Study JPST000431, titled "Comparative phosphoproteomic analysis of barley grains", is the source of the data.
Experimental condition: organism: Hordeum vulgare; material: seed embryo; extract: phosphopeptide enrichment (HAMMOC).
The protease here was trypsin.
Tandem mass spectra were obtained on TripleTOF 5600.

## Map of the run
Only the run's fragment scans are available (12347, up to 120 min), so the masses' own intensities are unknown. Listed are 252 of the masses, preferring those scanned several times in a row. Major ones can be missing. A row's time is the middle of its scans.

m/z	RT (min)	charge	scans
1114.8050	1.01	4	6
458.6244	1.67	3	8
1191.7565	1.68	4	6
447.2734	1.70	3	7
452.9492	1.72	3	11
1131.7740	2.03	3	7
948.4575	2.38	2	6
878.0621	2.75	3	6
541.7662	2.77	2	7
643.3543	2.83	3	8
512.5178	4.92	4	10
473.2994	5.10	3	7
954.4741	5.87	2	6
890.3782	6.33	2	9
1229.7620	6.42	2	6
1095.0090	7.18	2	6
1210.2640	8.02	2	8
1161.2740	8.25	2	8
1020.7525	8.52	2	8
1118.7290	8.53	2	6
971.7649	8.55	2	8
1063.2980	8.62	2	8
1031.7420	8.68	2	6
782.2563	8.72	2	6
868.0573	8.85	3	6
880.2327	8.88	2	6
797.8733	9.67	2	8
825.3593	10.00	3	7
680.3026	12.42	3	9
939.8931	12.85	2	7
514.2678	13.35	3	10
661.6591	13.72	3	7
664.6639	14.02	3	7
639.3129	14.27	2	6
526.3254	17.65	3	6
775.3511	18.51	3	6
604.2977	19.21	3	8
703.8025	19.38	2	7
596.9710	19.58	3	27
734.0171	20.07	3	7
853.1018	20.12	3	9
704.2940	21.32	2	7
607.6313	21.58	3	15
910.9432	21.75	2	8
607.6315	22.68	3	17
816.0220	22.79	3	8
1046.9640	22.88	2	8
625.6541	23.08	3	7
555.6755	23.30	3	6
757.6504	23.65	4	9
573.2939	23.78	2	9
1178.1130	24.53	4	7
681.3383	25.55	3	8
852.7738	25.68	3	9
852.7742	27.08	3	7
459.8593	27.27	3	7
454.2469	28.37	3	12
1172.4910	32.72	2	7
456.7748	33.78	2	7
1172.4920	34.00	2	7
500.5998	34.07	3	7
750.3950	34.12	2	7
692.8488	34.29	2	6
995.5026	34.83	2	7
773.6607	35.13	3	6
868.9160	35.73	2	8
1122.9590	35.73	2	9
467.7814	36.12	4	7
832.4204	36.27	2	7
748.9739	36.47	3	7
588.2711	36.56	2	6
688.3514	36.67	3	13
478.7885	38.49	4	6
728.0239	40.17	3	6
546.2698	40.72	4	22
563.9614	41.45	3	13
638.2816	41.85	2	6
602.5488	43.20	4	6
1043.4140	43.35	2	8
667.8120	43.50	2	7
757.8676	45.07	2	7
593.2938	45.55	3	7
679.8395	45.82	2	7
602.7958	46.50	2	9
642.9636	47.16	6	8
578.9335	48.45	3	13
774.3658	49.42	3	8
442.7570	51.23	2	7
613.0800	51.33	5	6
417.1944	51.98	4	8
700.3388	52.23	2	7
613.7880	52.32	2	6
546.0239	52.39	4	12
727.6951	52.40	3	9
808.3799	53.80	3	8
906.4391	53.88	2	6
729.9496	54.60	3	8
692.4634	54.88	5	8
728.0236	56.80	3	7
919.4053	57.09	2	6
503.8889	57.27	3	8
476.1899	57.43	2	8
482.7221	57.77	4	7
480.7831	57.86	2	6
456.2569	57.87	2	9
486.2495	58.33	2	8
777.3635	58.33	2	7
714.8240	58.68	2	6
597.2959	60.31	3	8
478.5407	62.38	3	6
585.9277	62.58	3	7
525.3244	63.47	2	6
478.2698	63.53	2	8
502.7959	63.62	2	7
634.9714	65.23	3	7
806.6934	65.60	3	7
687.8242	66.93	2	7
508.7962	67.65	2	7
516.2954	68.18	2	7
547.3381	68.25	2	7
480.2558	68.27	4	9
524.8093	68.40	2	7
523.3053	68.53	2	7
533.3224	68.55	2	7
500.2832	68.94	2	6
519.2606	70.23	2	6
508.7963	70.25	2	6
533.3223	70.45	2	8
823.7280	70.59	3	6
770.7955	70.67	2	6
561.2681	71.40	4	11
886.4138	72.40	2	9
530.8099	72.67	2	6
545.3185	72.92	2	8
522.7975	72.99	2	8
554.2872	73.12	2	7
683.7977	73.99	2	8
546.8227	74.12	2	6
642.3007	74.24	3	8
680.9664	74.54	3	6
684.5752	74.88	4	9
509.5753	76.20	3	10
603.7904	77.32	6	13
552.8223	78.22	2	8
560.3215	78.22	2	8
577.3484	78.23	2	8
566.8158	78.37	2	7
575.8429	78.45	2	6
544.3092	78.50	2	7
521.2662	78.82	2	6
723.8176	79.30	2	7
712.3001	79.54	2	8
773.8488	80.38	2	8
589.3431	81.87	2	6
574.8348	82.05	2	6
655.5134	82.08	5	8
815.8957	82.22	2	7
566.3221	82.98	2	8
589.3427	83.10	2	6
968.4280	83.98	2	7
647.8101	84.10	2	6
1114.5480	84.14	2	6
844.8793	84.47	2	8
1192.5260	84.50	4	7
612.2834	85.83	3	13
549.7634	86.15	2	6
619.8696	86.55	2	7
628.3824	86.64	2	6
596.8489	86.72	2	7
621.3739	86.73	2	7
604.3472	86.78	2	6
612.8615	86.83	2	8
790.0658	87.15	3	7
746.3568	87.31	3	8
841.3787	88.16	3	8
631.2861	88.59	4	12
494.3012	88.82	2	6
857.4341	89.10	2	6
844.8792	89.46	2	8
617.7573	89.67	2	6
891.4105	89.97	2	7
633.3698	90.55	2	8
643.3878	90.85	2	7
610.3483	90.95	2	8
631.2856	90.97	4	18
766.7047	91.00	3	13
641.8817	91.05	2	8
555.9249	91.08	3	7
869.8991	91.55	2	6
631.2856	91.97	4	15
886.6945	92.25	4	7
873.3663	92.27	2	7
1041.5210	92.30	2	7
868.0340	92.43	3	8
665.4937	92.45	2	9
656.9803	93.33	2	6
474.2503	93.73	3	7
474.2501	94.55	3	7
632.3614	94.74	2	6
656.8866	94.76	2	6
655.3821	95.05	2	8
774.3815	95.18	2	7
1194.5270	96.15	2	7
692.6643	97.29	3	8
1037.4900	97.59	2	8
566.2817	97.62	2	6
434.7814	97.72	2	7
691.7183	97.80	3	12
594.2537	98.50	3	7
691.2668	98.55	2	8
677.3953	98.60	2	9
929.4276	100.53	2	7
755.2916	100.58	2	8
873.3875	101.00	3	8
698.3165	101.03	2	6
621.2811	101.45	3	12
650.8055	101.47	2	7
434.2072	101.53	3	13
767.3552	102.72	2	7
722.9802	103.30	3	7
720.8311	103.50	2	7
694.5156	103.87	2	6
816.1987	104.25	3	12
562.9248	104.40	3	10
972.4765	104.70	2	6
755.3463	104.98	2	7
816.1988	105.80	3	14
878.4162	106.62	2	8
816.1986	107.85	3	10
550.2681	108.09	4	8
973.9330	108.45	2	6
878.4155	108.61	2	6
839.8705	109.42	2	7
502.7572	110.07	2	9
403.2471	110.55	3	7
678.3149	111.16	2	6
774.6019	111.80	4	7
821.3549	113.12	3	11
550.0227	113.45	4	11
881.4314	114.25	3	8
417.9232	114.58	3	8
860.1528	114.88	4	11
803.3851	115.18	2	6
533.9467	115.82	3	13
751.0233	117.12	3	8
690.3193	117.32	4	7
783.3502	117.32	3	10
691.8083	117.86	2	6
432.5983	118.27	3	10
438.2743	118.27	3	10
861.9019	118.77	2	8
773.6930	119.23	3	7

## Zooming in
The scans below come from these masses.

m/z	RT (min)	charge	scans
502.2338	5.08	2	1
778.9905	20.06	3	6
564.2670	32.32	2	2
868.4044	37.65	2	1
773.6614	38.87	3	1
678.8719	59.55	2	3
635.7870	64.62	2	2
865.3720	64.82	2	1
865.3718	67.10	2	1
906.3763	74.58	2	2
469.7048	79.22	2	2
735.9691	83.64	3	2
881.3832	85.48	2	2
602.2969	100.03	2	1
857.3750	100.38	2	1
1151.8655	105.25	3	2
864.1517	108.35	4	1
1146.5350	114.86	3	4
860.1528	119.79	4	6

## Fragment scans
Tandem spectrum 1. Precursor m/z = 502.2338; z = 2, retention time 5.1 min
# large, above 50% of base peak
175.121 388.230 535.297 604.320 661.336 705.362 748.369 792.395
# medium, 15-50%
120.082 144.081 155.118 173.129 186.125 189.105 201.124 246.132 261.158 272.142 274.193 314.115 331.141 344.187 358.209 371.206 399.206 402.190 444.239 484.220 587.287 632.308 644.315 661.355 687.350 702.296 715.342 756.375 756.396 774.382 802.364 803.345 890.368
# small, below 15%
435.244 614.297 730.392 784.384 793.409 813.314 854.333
Annotated peaks: y1 +R = 175.121 | y2 +V = 274.193 | y3 +N = 388.230 | y4 +F = 535.297 | y5 +S(ph) = 702.296 | y6 +T = 803.345 | y7 +S = 890.368 | b2 +LS = 201.124 | y3-NH3 = 371.206 | y5-H3PO4 = 604.320 | y6-H3PO4 = 705.362 | y7-H3PO4 = 792.395 | b6-H3PO4 = 632.308 | a2 = 173.129 | imm. F = 120.082
Sequence: LSTS(ph)FNVR
Confidence: 99%

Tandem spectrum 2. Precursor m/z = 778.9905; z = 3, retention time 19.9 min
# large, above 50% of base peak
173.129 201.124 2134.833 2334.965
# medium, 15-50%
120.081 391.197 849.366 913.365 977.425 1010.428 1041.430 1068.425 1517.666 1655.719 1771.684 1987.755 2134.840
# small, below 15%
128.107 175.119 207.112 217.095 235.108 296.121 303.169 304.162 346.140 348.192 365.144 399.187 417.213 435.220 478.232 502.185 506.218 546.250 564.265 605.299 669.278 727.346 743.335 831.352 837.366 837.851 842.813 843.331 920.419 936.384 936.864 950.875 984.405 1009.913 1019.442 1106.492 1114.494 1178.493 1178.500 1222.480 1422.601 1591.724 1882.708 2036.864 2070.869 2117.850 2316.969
Annotated peaks: y1 +R = 175.119 | y2 +E = 304.162 | y3 +S = 391.197 | y4 +D = 506.218 | y5 +Y = 669.278 | y7 +PM(ox) = 913.365 | y8 +A = 984.405 | y9 +G = 1041.430 | y10 +H = 1178.493 | y13 +PEL = 1517.666 | y15 +SS(ph) = 1771.684 | y16++ +E = 950.875 | y17 +S = 1987.755 | y18 +F = 2134.840 | b2 +TV = 201.124 | b3 +F = 348.192 | b4 +S = 435.220 | b5 +E = 564.265 | b13 = 1422.601 | y9-CH4SO = 977.425 | y10-CH4SO = 1114.494 | y15-H3PO4++ = 837.366 | y16-H2O = 1882.708 | y18-H3PO4 = 2036.864 | y18-NH3 = 2117.850 | b4-H2O = 417.213 | b5-H2O = 546.250 | a2 = 173.129 | precursor = 2334.965 | int. FS-CO = 207.112 | int. FS-H2O = 217.095 | int. FS = 235.108 | imm. F = 120.081
Sequence: TVFSESS(ph)PELHGAPM(ox)YDSER
Confidence: 80%
Could also be: TVFSES(ph)SPELHGAPM(ox)YDSER (confidence 20%)

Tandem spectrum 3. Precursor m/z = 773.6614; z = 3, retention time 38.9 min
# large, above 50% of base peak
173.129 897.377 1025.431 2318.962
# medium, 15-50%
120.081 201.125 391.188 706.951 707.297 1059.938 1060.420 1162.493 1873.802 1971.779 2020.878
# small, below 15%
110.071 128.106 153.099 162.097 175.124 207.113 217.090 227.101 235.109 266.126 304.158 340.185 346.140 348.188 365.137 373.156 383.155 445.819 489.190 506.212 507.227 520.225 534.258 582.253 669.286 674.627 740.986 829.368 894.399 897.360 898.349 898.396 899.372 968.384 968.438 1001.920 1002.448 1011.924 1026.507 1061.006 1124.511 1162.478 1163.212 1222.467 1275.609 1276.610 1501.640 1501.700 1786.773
Annotated peaks: y2 +ER = 304.158 | y3 +S = 391.188 | y4 +D = 506.212 | y5 +Y = 669.286 | y7 +PM = 897.377 | y9 +GA = 1025.431 | y10 +H = 1162.493 | y13 +PEL = 1501.700 | y17 = 1971.779 | y18++ +F = 1059.938 | y18+++ = 706.951 | b2 +TV = 201.125 | b3 +F = 348.188 | y4-NH3 = 489.190 | y15-H3PO4++ = 829.368 | y16-H3PO4 = 1786.773 | y17-H3PO4 = 1873.802 | y18-H3PO4 = 2020.878 | b14-H2O = 1501.640 | a2 = 173.129 | precursor-H3PO4+++ = 740.986 | precursor = 2318.962 | int. FS-CO = 207.113 | int. PE = 227.101 | int. FS = 235.109 | int. HGA = 266.126 | int. PEL = 340.185 | imm. H = 110.071 | imm. F = 120.081
Sequence: TVFSESS(ph)PELHGAPMYDSER
Confidence: 55%
Could also be: TVFSES(ph)SPELHGAPMYDSER (confidence 40%)

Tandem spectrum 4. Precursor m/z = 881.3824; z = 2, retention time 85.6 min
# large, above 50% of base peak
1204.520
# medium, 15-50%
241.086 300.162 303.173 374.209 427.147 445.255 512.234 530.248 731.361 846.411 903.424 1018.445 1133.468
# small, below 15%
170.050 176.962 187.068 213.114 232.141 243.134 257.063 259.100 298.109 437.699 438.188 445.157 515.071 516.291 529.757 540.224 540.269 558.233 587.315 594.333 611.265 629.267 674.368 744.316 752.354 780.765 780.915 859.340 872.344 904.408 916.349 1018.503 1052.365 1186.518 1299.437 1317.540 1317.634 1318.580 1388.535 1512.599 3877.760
Annotated peaks: y2 +GR = 232.141 | y3 +A = 303.173 | y4 +A = 374.209 | y5 +A = 445.255 | y6 +A = 516.291 | y7 +A = 587.315 | y8 +S = 674.368 | y10 +DG = 846.411 | y11 +G = 903.424 | y12 +D = 1018.445 | y13 +D = 1133.468 | y14 +A = 1204.520 | b4 = 445.157 | b5 +I = 558.233 | b6 +A = 629.267 | b7 +D = 744.316 | b8 +D = 859.340 | b9 +G = 916.349 | b15 = 1388.535 | y14-H2O = 1186.518 | b2-H2O = 241.086 | b3-H2O = 298.109 | b4-H2O = 427.147 | b5-H2O = 540.224 | b6-H2O = 611.265 | b17-H2O = 1512.599 | int. EI = 243.134
Sequence: EEGEIADDGDGSAAAAAGR
Confidence: 99%

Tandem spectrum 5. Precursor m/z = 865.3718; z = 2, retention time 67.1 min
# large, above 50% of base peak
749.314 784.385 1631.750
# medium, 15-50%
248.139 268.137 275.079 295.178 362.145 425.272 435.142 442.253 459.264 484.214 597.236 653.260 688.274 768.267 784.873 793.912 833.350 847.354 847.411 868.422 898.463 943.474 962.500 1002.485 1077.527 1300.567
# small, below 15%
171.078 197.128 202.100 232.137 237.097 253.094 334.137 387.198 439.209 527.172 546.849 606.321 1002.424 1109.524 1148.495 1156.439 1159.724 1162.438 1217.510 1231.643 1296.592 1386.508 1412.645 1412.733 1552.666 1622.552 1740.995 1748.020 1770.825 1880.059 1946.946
Annotated peaks: y2 +GR = 232.137 | y4 +NL = 459.264 | b2 +(pyro)-QR = 268.137 | b3 +S(ph) = 435.142 | b6 +FAD = 768.267 | b9 +M(ox)LQ = 1156.439 | y8-CH4SO = 898.463
Sequence: (pyro)-QRS(ph)FADM(ox)LQDNLGR
Confidence: 90%

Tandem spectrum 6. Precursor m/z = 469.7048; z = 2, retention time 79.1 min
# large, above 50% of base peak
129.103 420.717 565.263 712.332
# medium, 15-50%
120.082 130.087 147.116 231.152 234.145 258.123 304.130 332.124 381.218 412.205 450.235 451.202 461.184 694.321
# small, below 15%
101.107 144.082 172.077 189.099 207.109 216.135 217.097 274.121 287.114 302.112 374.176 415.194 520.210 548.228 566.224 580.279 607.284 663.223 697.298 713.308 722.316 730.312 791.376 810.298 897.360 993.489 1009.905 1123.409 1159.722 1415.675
Annotated peaks: no ion series assigned
Sequence: no confident match

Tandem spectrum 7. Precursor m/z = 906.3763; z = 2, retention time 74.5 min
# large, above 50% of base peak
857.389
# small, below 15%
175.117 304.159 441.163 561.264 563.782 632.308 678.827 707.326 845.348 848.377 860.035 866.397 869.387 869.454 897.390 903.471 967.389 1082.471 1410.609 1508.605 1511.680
Annotated peaks: y1 +R = 175.117 | y2 +E = 304.159 | y5 +GAE = 561.264 | y6 +A = 632.308 | y9 +PAS(ph) = 967.389 | b7 = 845.348 | b14 = 1508.605 | y11-H3PO4++ = 563.782 | y13-H3PO4++ = 678.827 | b4-H2O = 441.163 | b10-H3PO4 = 1082.471 | b14-H3PO4 = 1410.609 | precursor-H3PO4++ = 857.389
Sequence: (ac)-AEDTETRPAS(ph)AGAEER
Confidence: 90%

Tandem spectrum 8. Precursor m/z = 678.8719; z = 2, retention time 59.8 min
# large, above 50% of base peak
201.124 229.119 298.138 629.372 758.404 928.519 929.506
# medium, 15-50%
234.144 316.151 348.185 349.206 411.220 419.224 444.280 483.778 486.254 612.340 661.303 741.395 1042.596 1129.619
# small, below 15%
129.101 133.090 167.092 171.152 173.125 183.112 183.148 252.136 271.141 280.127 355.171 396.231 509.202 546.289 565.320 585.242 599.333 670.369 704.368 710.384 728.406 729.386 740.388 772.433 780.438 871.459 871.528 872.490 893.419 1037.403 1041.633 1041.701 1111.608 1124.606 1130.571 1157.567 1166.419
Annotated peaks: y2 +SK = 234.144 | y3 +N = 348.185 | y4 +A = 419.224 | y6 +PL = 629.372 | y7 +E = 758.404 | y9 +GI = 928.519 | b2 +DL = 229.119 | b3 +S = 316.151 | b5 +LG = 486.254 | b6 +I = 599.333 | y1-H2O = 129.101 | y6-NH3 = 612.340 | y7-H2O = 740.388 | y11-NH3 = 1111.608 | b3-H2O = 298.138 | b4-H2O = 411.220 | b7-H2O = 710.384 | a2 = 201.124 | precursor-NH3++ = 670.369
Sequence: DLSLGIEPLANSK
Confidence: 99%

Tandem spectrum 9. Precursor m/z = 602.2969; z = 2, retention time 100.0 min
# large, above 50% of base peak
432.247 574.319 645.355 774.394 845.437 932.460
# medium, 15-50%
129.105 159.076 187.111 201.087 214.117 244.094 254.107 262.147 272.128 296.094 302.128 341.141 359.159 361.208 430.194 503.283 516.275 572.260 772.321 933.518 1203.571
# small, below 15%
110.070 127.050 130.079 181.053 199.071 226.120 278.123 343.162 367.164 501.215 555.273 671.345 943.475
Annotated peaks: y3 +VDK = 361.208 | y4 +A = 432.247 | y5 +A = 503.283 | y6 +A = 574.319 | y7 +A = 645.355 | y8 +E = 774.394 | y9 +A = 845.437 | y10 +S = 932.460 | y11++ +V = 516.275 | b3 +GDV = 272.128 | b4 +S = 359.159 | b5 +A = 430.194 | b4-H2O = 341.141 | int. SA = 159.076 | int. AE = 201.087 | int. AAA = 214.117 | int. AEAA = 343.162
Sequence: GDVSAEAAAAVDK
Confidence: 99%

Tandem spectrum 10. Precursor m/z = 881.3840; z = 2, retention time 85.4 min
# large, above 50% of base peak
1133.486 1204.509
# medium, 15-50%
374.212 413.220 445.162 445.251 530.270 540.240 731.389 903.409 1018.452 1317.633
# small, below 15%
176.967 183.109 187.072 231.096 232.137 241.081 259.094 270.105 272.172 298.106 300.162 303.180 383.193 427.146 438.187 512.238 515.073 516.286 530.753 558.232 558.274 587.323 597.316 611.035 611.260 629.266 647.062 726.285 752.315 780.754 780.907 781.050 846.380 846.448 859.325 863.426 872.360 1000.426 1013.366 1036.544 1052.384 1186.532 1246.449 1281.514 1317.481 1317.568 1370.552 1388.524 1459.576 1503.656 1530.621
The same precursor as scan 4 and at about the same time. Shared peaks include scan 4's y4, y5, y6, y7, y11, y12, y13 and y14.
Annotated peaks: y2 +GR = 232.137 | y3 +A = 303.180 | y4 +A = 374.212 | y5 +A = 445.251 | y6 +A = 516.286 | y7 +A = 587.323 | y9 +GS = 731.389 | y11 +GD = 903.409 | y12 +D = 1018.452 | y13 +D = 1133.486 | y14 +A = 1204.509 | y17 +GEI = 1503.656 | b2 +EE = 259.094 | b4 +GE = 445.162 | b5 +I = 558.232 | b6 +A = 629.266 | b8 +DD = 859.325 | b13 = 1246.449 | b14 +A = 1317.481 | b15 +A = 1388.524 | b16 +A = 1459.576 | b17 +A = 1530.621 | y12-H2O = 1000.426 | b2-H2O = 241.081 | b3-H2O = 298.106 | b4-H2O = 427.146 | b5-H2O = 540.240 | b6-H2O = 611.260 | b7-H2O = 726.285 | b10-H2O = 1013.366 | b15-H2O = 1370.552 | a2 = 231.096 | precursor-H2O++ = 872.360
Sequence: EEGEIADDGDGSAAAAAGR
Confidence: 99%

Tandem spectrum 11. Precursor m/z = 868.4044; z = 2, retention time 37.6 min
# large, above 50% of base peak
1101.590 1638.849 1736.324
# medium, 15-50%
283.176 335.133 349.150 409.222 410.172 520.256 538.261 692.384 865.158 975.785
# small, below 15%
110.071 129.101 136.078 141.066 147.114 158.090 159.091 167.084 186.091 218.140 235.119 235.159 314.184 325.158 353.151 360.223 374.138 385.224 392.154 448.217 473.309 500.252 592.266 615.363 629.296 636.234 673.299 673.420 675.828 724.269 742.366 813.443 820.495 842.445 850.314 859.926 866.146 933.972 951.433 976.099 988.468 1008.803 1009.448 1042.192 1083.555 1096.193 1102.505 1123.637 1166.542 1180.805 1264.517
Annotated peaks: y1 +K = 147.114 | b3 +KPG = 283.176 | b8 = 951.433 | y1-H2O = 129.101 | imm. H = 110.071
Sequence: KPGHHRGT(ph)KS(ph)TELK
Confidence: 25%
Could also be: KPGHHRGT(ph)KST(ph)ELK (confidence 25%); KPGHHRGTKS(ph)T(ph)ELK (confidence 5%)

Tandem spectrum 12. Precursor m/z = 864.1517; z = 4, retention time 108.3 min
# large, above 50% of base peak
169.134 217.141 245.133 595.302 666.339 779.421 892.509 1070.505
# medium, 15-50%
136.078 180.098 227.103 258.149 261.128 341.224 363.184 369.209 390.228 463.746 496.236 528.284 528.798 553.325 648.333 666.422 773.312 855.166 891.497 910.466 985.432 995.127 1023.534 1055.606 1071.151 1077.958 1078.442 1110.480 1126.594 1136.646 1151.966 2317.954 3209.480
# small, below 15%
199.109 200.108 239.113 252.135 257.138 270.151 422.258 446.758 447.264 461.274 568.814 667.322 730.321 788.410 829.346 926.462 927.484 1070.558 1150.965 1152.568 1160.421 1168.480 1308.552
Annotated peaks: y19 = 2317.954 | y19+++ = 773.312 | y26+++ = 995.127 | y28 +PE = 3209.480 | y28+++ = 1070.505 | b2 +LM = 245.133 | b9 = 910.466 | b10 +L = 1023.534 | b11 +L = 1136.646 | y2-H2O = 258.149 | y19-NH3++ = 1150.965 | a2 = 217.141 | int. PEPTA = 496.236 | imm. Y = 136.078
Sequence: LMPEPTAVALLY(ph)AQQQQQLM(ox)HDNM(ox)GSGIEK
Confidence: 45%
Could also be: LMPEPTAVALLYAQQQQQLM(ox)HDNM(ox)GS(ph)GIEK (confidence 15%)

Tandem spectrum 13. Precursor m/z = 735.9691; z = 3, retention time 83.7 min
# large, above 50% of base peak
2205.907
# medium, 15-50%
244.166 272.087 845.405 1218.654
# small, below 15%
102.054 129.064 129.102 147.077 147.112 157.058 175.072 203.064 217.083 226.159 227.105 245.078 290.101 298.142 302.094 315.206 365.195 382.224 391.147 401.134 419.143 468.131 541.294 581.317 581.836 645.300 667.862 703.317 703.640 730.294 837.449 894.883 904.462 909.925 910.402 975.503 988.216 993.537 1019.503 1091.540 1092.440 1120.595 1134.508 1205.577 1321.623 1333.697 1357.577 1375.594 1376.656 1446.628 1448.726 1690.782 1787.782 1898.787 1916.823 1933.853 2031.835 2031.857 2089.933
Annotated peaks: y1 +K = 147.112 | y2 +P = 244.166 | y3 +A = 315.206 | y5 +PE = 541.294 | y8 +PQA = 837.449 | y9 +R = 993.537 | y11++ +PA = 581.317 | y12 +G = 1218.654 | y13 +D = 1333.697 | y14 +D = 1448.726 | y17 +GS(ph)D = 1787.782 | y18 +E = 1916.823 | y19 +D = 2031.835 | b2 +SS = 175.072 | b3 +D = 290.101 | b4 +E = 419.143 | y1-H2O = 129.102 | y17-H3PO4++ = 845.405 | y18-H2O = 1898.787 | y18-H3PO4++ = 909.925 | y19-H3PO4 = 1933.853 | b2-H2O = 157.058 | b3-H2O = 272.087 | b4-H2O = 401.134 | a2 = 147.077 | a4 = 391.147 | precursor-H3PO4+++ = 703.317 | precursor-NH3+++ = 730.294 | precursor = 2205.907 | int. DE-CO = 217.083 | int. PE = 227.105 | int. DE = 245.078 | int. APE = 298.142 | int. RPQ = 382.224
Sequence: SSDEGS(ph)DDDGPARPQAPEAPK
Confidence: 99%

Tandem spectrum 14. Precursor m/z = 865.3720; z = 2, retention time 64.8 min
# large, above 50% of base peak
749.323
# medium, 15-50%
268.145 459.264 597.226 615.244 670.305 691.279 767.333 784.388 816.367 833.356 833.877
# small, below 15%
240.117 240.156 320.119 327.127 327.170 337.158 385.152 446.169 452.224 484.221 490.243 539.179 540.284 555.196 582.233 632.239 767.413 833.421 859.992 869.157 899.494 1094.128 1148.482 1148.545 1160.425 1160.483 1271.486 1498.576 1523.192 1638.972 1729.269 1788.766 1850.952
Annotated peaks: y4 = 459.264 | y10 = 1148.545 | b2 +(pyro)-QR = 268.145 | b10 = 1271.486 | b12 +NL = 1498.576 | b3-H3PO4 = 337.158 | b4-H3PO4 = 484.221 | b6-H3PO4 = 670.305 | precursor-H3PO4++ = 816.367
Sequence: (pyro)-QRS(ph)FADM(ox)LQDNLGR
Confidence: 90%

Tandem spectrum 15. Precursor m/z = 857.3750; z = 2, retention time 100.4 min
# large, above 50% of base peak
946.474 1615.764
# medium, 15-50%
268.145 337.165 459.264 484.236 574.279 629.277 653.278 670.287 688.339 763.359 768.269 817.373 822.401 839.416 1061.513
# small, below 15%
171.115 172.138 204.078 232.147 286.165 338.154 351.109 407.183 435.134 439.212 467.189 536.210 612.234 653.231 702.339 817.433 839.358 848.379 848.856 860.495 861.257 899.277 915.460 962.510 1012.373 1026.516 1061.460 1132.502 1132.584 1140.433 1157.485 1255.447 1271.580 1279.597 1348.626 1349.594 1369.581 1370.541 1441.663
Relative to scan 5, the neutral mass is about 15.99 Da lighter. Shared peaks include that scan's b2, b3, b6 and y4. Shifted by that mass: that scan's b9 to 1140.433.
Annotated peaks: y4 = 459.264 | y5 +D = 574.279 | y6 +Q = 702.339 | y8 +ML = 946.474 | y9 +D = 1061.513 | y11 +FA = 1279.597 | b2 +(pyro)-QR = 268.145 | b3 +S(ph) = 435.134 | b5 +FA = 653.231 | b6 +D = 768.269 | b8 +ML = 1012.373 | b9 +Q = 1140.433 | b10 +D = 1255.447 | y12-H3PO4 = 1348.626 | b3-H3PO4 = 337.165 | b4-H3PO4 = 484.236 | b6-H3PO4 = 670.287 | b10-H3PO4 = 1157.485 | b13-H3PO4 = 1441.663 | precursor-H2O++ = 848.379 | precursor-NH3++ = 848.856
Sequence: (pyro)-QRS(ph)FADMLQDNLGR
Confidence: 99%

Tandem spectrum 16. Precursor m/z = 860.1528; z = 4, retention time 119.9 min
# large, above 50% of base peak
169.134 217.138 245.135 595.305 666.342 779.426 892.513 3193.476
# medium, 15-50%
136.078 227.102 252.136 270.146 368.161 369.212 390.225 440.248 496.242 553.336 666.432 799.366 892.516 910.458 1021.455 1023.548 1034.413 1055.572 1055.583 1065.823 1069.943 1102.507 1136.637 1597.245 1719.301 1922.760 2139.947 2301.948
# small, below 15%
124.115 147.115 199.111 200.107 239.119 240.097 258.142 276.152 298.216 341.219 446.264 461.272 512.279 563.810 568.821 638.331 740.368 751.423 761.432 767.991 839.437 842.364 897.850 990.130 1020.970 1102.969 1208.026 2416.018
Annotated peaks: y1 +K = 147.115 | y2 +E = 276.152 | y4 +GI = 446.264 | y14++ = 842.364 | y18++ = 1069.943 | y19 +Y = 2301.948 | y19+++ = 767.991 | y20++ +L = 1208.026 | y28 = 3193.476 | y28++ = 1597.245 | b2 +LM = 245.135 | b7 = 740.368 | b8 +V = 839.437 | b9 +A = 910.458 | b10 +L = 1023.548 | b11 +L = 1136.637 | y2-H2O = 258.142 | y15-NH3++ = 897.850 | y16-NH3 = 1922.760 | y18-H3PO4++ = 1020.970 | y19-H3PO4++ = 1102.507 | a2 = 217.138 | precursor++ = 1719.301 | int. PTA-H2O = 252.136 | int. PTA = 270.146 | int. PTAV = 369.212 | int. PTAVA = 440.248 | int. PEPTA = 496.242 | int. PTAVAL = 553.336 | int. PEPTAV = 595.305 | imm. Y = 136.078
Sequence: LMPEPTAVALLYAQQQQQLM(ox)HDNMGS(ph)GIEK
Confidence: 50%
Could also be: LMPEPTAVALLYAQQQQQLMHDNM(ox)GS(ph)GIEK (confidence 30%); LMPEPTAVALLY(ph)AQQQQQLM(ox)HDNMGSGIEK (confidence 10%)

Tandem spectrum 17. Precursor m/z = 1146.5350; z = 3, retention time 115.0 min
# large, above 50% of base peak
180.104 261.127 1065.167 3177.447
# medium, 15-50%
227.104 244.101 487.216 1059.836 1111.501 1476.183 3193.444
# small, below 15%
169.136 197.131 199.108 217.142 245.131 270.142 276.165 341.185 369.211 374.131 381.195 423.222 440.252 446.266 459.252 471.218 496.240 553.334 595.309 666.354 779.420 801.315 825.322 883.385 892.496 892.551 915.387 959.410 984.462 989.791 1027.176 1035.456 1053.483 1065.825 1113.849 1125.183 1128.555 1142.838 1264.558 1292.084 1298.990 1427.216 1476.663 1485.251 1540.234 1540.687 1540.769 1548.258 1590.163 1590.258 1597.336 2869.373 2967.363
Annotated peaks: y4 = 446.266 | y7 +MGS(ph) = 801.315 | y22++ = 1292.084 | y26++ = 1476.183 | y27++ +E = 1540.687 | y28 +P = 3177.447 | b2 +LM(ox) = 261.127 | b4 +PE = 487.216 | y14-H2O++ = 825.322 | y26-H3PO4++ = 1427.216 | y28-H3PO4++ = 1540.234 | b4-CH4SO = 423.222 | b29-H3PO4 = 3193.444 | precursor-H3PO4+++ = 1113.849 | int. PTA = 270.142 | int. PTAV = 369.211 | int. PEPTA = 496.240 | int. PTAVAL = 553.334
Sequence: LM(ox)PEPTAVALLYAQQQQQLMHDNMGS(ph)GIEK
Confidence: 60%

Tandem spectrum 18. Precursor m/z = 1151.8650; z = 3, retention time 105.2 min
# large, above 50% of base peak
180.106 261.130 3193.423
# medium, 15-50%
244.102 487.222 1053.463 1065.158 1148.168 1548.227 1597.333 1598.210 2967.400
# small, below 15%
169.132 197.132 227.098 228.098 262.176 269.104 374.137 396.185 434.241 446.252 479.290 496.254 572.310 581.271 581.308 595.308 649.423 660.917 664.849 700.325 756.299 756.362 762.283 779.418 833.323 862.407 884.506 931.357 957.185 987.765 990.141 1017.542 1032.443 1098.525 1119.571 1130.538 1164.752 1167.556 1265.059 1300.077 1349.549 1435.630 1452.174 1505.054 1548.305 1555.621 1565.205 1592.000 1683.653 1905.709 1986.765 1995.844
Annotated peaks: y4 = 446.252 | y8 = 931.357 | y13 = 1555.621 | y22++ = 1300.077 | y26 = 2967.400 | y28 +PE = 3193.423 | y28+++ = 1065.158 | b2 +LM(ox) = 261.130 | b4 +PE = 487.222 | b7 +PTA = 756.362 | y6-H3PO4 = 572.310 | y28-H3PO4++ = 1548.227 | precursor-CH4SO+++ = 1130.538 | int. M(ox)PE = 374.137 | int. PEPTAV = 595.308
Sequence: LM(ox)PEPTAVALLYAQQQQQLMHDNM(ox)GS(ph)GIEK
Confidence: 75%
Could also be: LM(ox)PEPTAVALLYAQQQQQLM(ox)HDNMGS(ph)GIEK (confidence 10%)

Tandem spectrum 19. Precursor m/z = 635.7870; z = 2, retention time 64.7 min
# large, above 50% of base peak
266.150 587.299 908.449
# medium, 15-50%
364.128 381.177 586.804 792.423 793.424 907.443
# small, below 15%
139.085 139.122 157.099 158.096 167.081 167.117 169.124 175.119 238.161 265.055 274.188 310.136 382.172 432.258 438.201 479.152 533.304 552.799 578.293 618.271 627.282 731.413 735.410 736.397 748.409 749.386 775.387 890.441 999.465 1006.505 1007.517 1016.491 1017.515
Annotated peaks: y1 +R = 175.119 | y2 +V = 274.188 | y4 +GT = 432.258 | y5 +T = 533.304 | y7 +TT = 735.410 | y8 +G = 792.423 | y9 +D = 907.443 | y10 +V = 1006.505 | b2 +S(ph)P = 265.055 | b3 +V = 364.128 | b4 +D = 479.152 | y8-NH3 = 775.387 | b2-H3PO4 = 167.081 | b3-H3PO4 = 266.150 | b4-H3PO4 = 381.177 | b5-H3PO4 = 438.201 | precursor-H3PO4++ = 586.804 | precursor-NH3++ = 627.282
Sequence: S(ph)PVDGTTTGTVR
Confidence: 99%

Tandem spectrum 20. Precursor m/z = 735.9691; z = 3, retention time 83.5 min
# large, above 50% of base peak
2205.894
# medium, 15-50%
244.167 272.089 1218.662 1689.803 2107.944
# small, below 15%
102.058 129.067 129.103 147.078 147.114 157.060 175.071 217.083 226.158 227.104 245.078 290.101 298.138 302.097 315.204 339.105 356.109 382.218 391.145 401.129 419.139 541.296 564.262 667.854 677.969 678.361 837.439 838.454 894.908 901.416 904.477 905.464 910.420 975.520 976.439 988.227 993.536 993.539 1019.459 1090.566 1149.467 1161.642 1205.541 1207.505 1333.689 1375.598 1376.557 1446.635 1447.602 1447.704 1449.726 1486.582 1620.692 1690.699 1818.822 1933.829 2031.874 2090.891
The same precursor as scan 13 and at about the same time. Recurring here: scan 13's y1, y2, y3, y5, y8, y9, y12 and y13.
Annotated peaks: y1 +K = 147.114 | y2 +P = 244.167 | y3 +A = 315.204 | y5 +PE = 541.296 | y8 +PQA = 837.439 | y9 +R = 993.539 | y11 +PA = 1161.642 | y12 +G = 1218.662 | y13 +D = 1333.689 | b2 +SS = 175.071 | b3 +D = 290.101 | b4 +E = 419.139 | b9 = 988.227 | y1-H2O = 129.103 | y9-H2O = 975.520 | y17-H3PO4 = 1689.803 | y18-H3PO4 = 1818.822 | y19-H3PO4 = 1933.829 | b2-H2O = 157.060 | b3-H2O = 272.089 | b4-H2O = 401.129 | a2 = 147.078 | a4 = 391.145 | precursor = 2205.894 | int. DE-CO = 217.083 | int. PE = 227.104 | int. DE = 245.078 | int. APE = 298.138 | int. DEG = 302.097 | int. RPQ = 382.218
Sequence: SSDEGS(ph)DDDGPARPQAPEAPK
Confidence: 90%
Could also be: S(ph)SDEGSDDDGPARPQAPEAPK (confidence 5%)

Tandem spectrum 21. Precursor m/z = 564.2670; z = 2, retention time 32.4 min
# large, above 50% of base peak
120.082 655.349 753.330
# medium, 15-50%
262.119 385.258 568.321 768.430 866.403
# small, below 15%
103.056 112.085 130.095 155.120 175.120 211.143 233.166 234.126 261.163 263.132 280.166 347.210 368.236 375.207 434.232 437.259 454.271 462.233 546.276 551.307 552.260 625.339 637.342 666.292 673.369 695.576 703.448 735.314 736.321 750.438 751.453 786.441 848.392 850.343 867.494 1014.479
Annotated peaks: y1 +R = 175.120 | y3 +PL = 385.258 | y4 +S(ph) = 552.260 | y5 +N = 666.292 | y6 +S = 753.330 | y7 +L = 866.403 | b3 +GGF = 262.119 | b4 +L = 375.207 | b5 +S = 462.233 | y3-NH3 = 368.236 | y4-H3PO4 = 454.271 | y5-H3PO4 = 568.321 | y6-H3PO4 = 655.349 | y6-H2O = 735.314 | y7-H3PO4 = 768.430 | y7-H2O = 848.392 | a3 = 234.126 | a4 = 347.210 | int. PL = 211.143 | imm. F = 120.082
Sequence: GGFLSNS(ph)PLR
Confidence: 99%

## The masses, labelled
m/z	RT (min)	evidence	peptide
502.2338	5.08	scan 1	LSTS(ph)FNVR
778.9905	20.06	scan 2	TVFSESS(ph)PELHGAPM(ox)YDSER (site uncertain)
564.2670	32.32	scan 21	GGFLSNS(ph)PLR
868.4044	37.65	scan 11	KPGHHRGT(ph)KS(ph)TELK (only a guess)
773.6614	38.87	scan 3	TVFSESS(ph)PELHGAPMYDSER (site uncertain)
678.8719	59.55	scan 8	DLSLGIEPLANSK
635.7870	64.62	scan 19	S(ph)PVDGTTTGTVR
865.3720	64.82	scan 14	(pyro)-QRS(ph)FADM(ox)LQDNLGR
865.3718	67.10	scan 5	(pyro)-QRS(ph)FADM(ox)LQDNLGR
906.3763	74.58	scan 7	(ac)-AEDTETRPAS(ph)AGAEER
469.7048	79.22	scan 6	unlabelled
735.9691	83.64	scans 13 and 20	SSDEGS(ph)DDDGPARPQAPEAPK
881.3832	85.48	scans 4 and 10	EEGEIADDGDGSAAAAAGR
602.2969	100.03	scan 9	GDVSAEAAAAVDK
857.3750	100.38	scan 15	(pyro)-QRS(ph)FADMLQDNLGR
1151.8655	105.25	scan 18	LM(ox)PEPTAVALLYAQQQQQLMHDNM(ox)GS(ph)GIEK (site uncertain)
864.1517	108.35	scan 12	LMPEPTAVALLY(ph)AQQQQQLM(ox)HDNM(ox)GSGIEK (only a guess)
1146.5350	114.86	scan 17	LM(ox)PEPTAVALLYAQQQQQLMHDNMGS(ph)GIEK (uncertain)
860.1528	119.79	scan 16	LMPEPTAVALLYAQQQQQLM(ox)HDNMGS(ph)GIEK (site uncertain)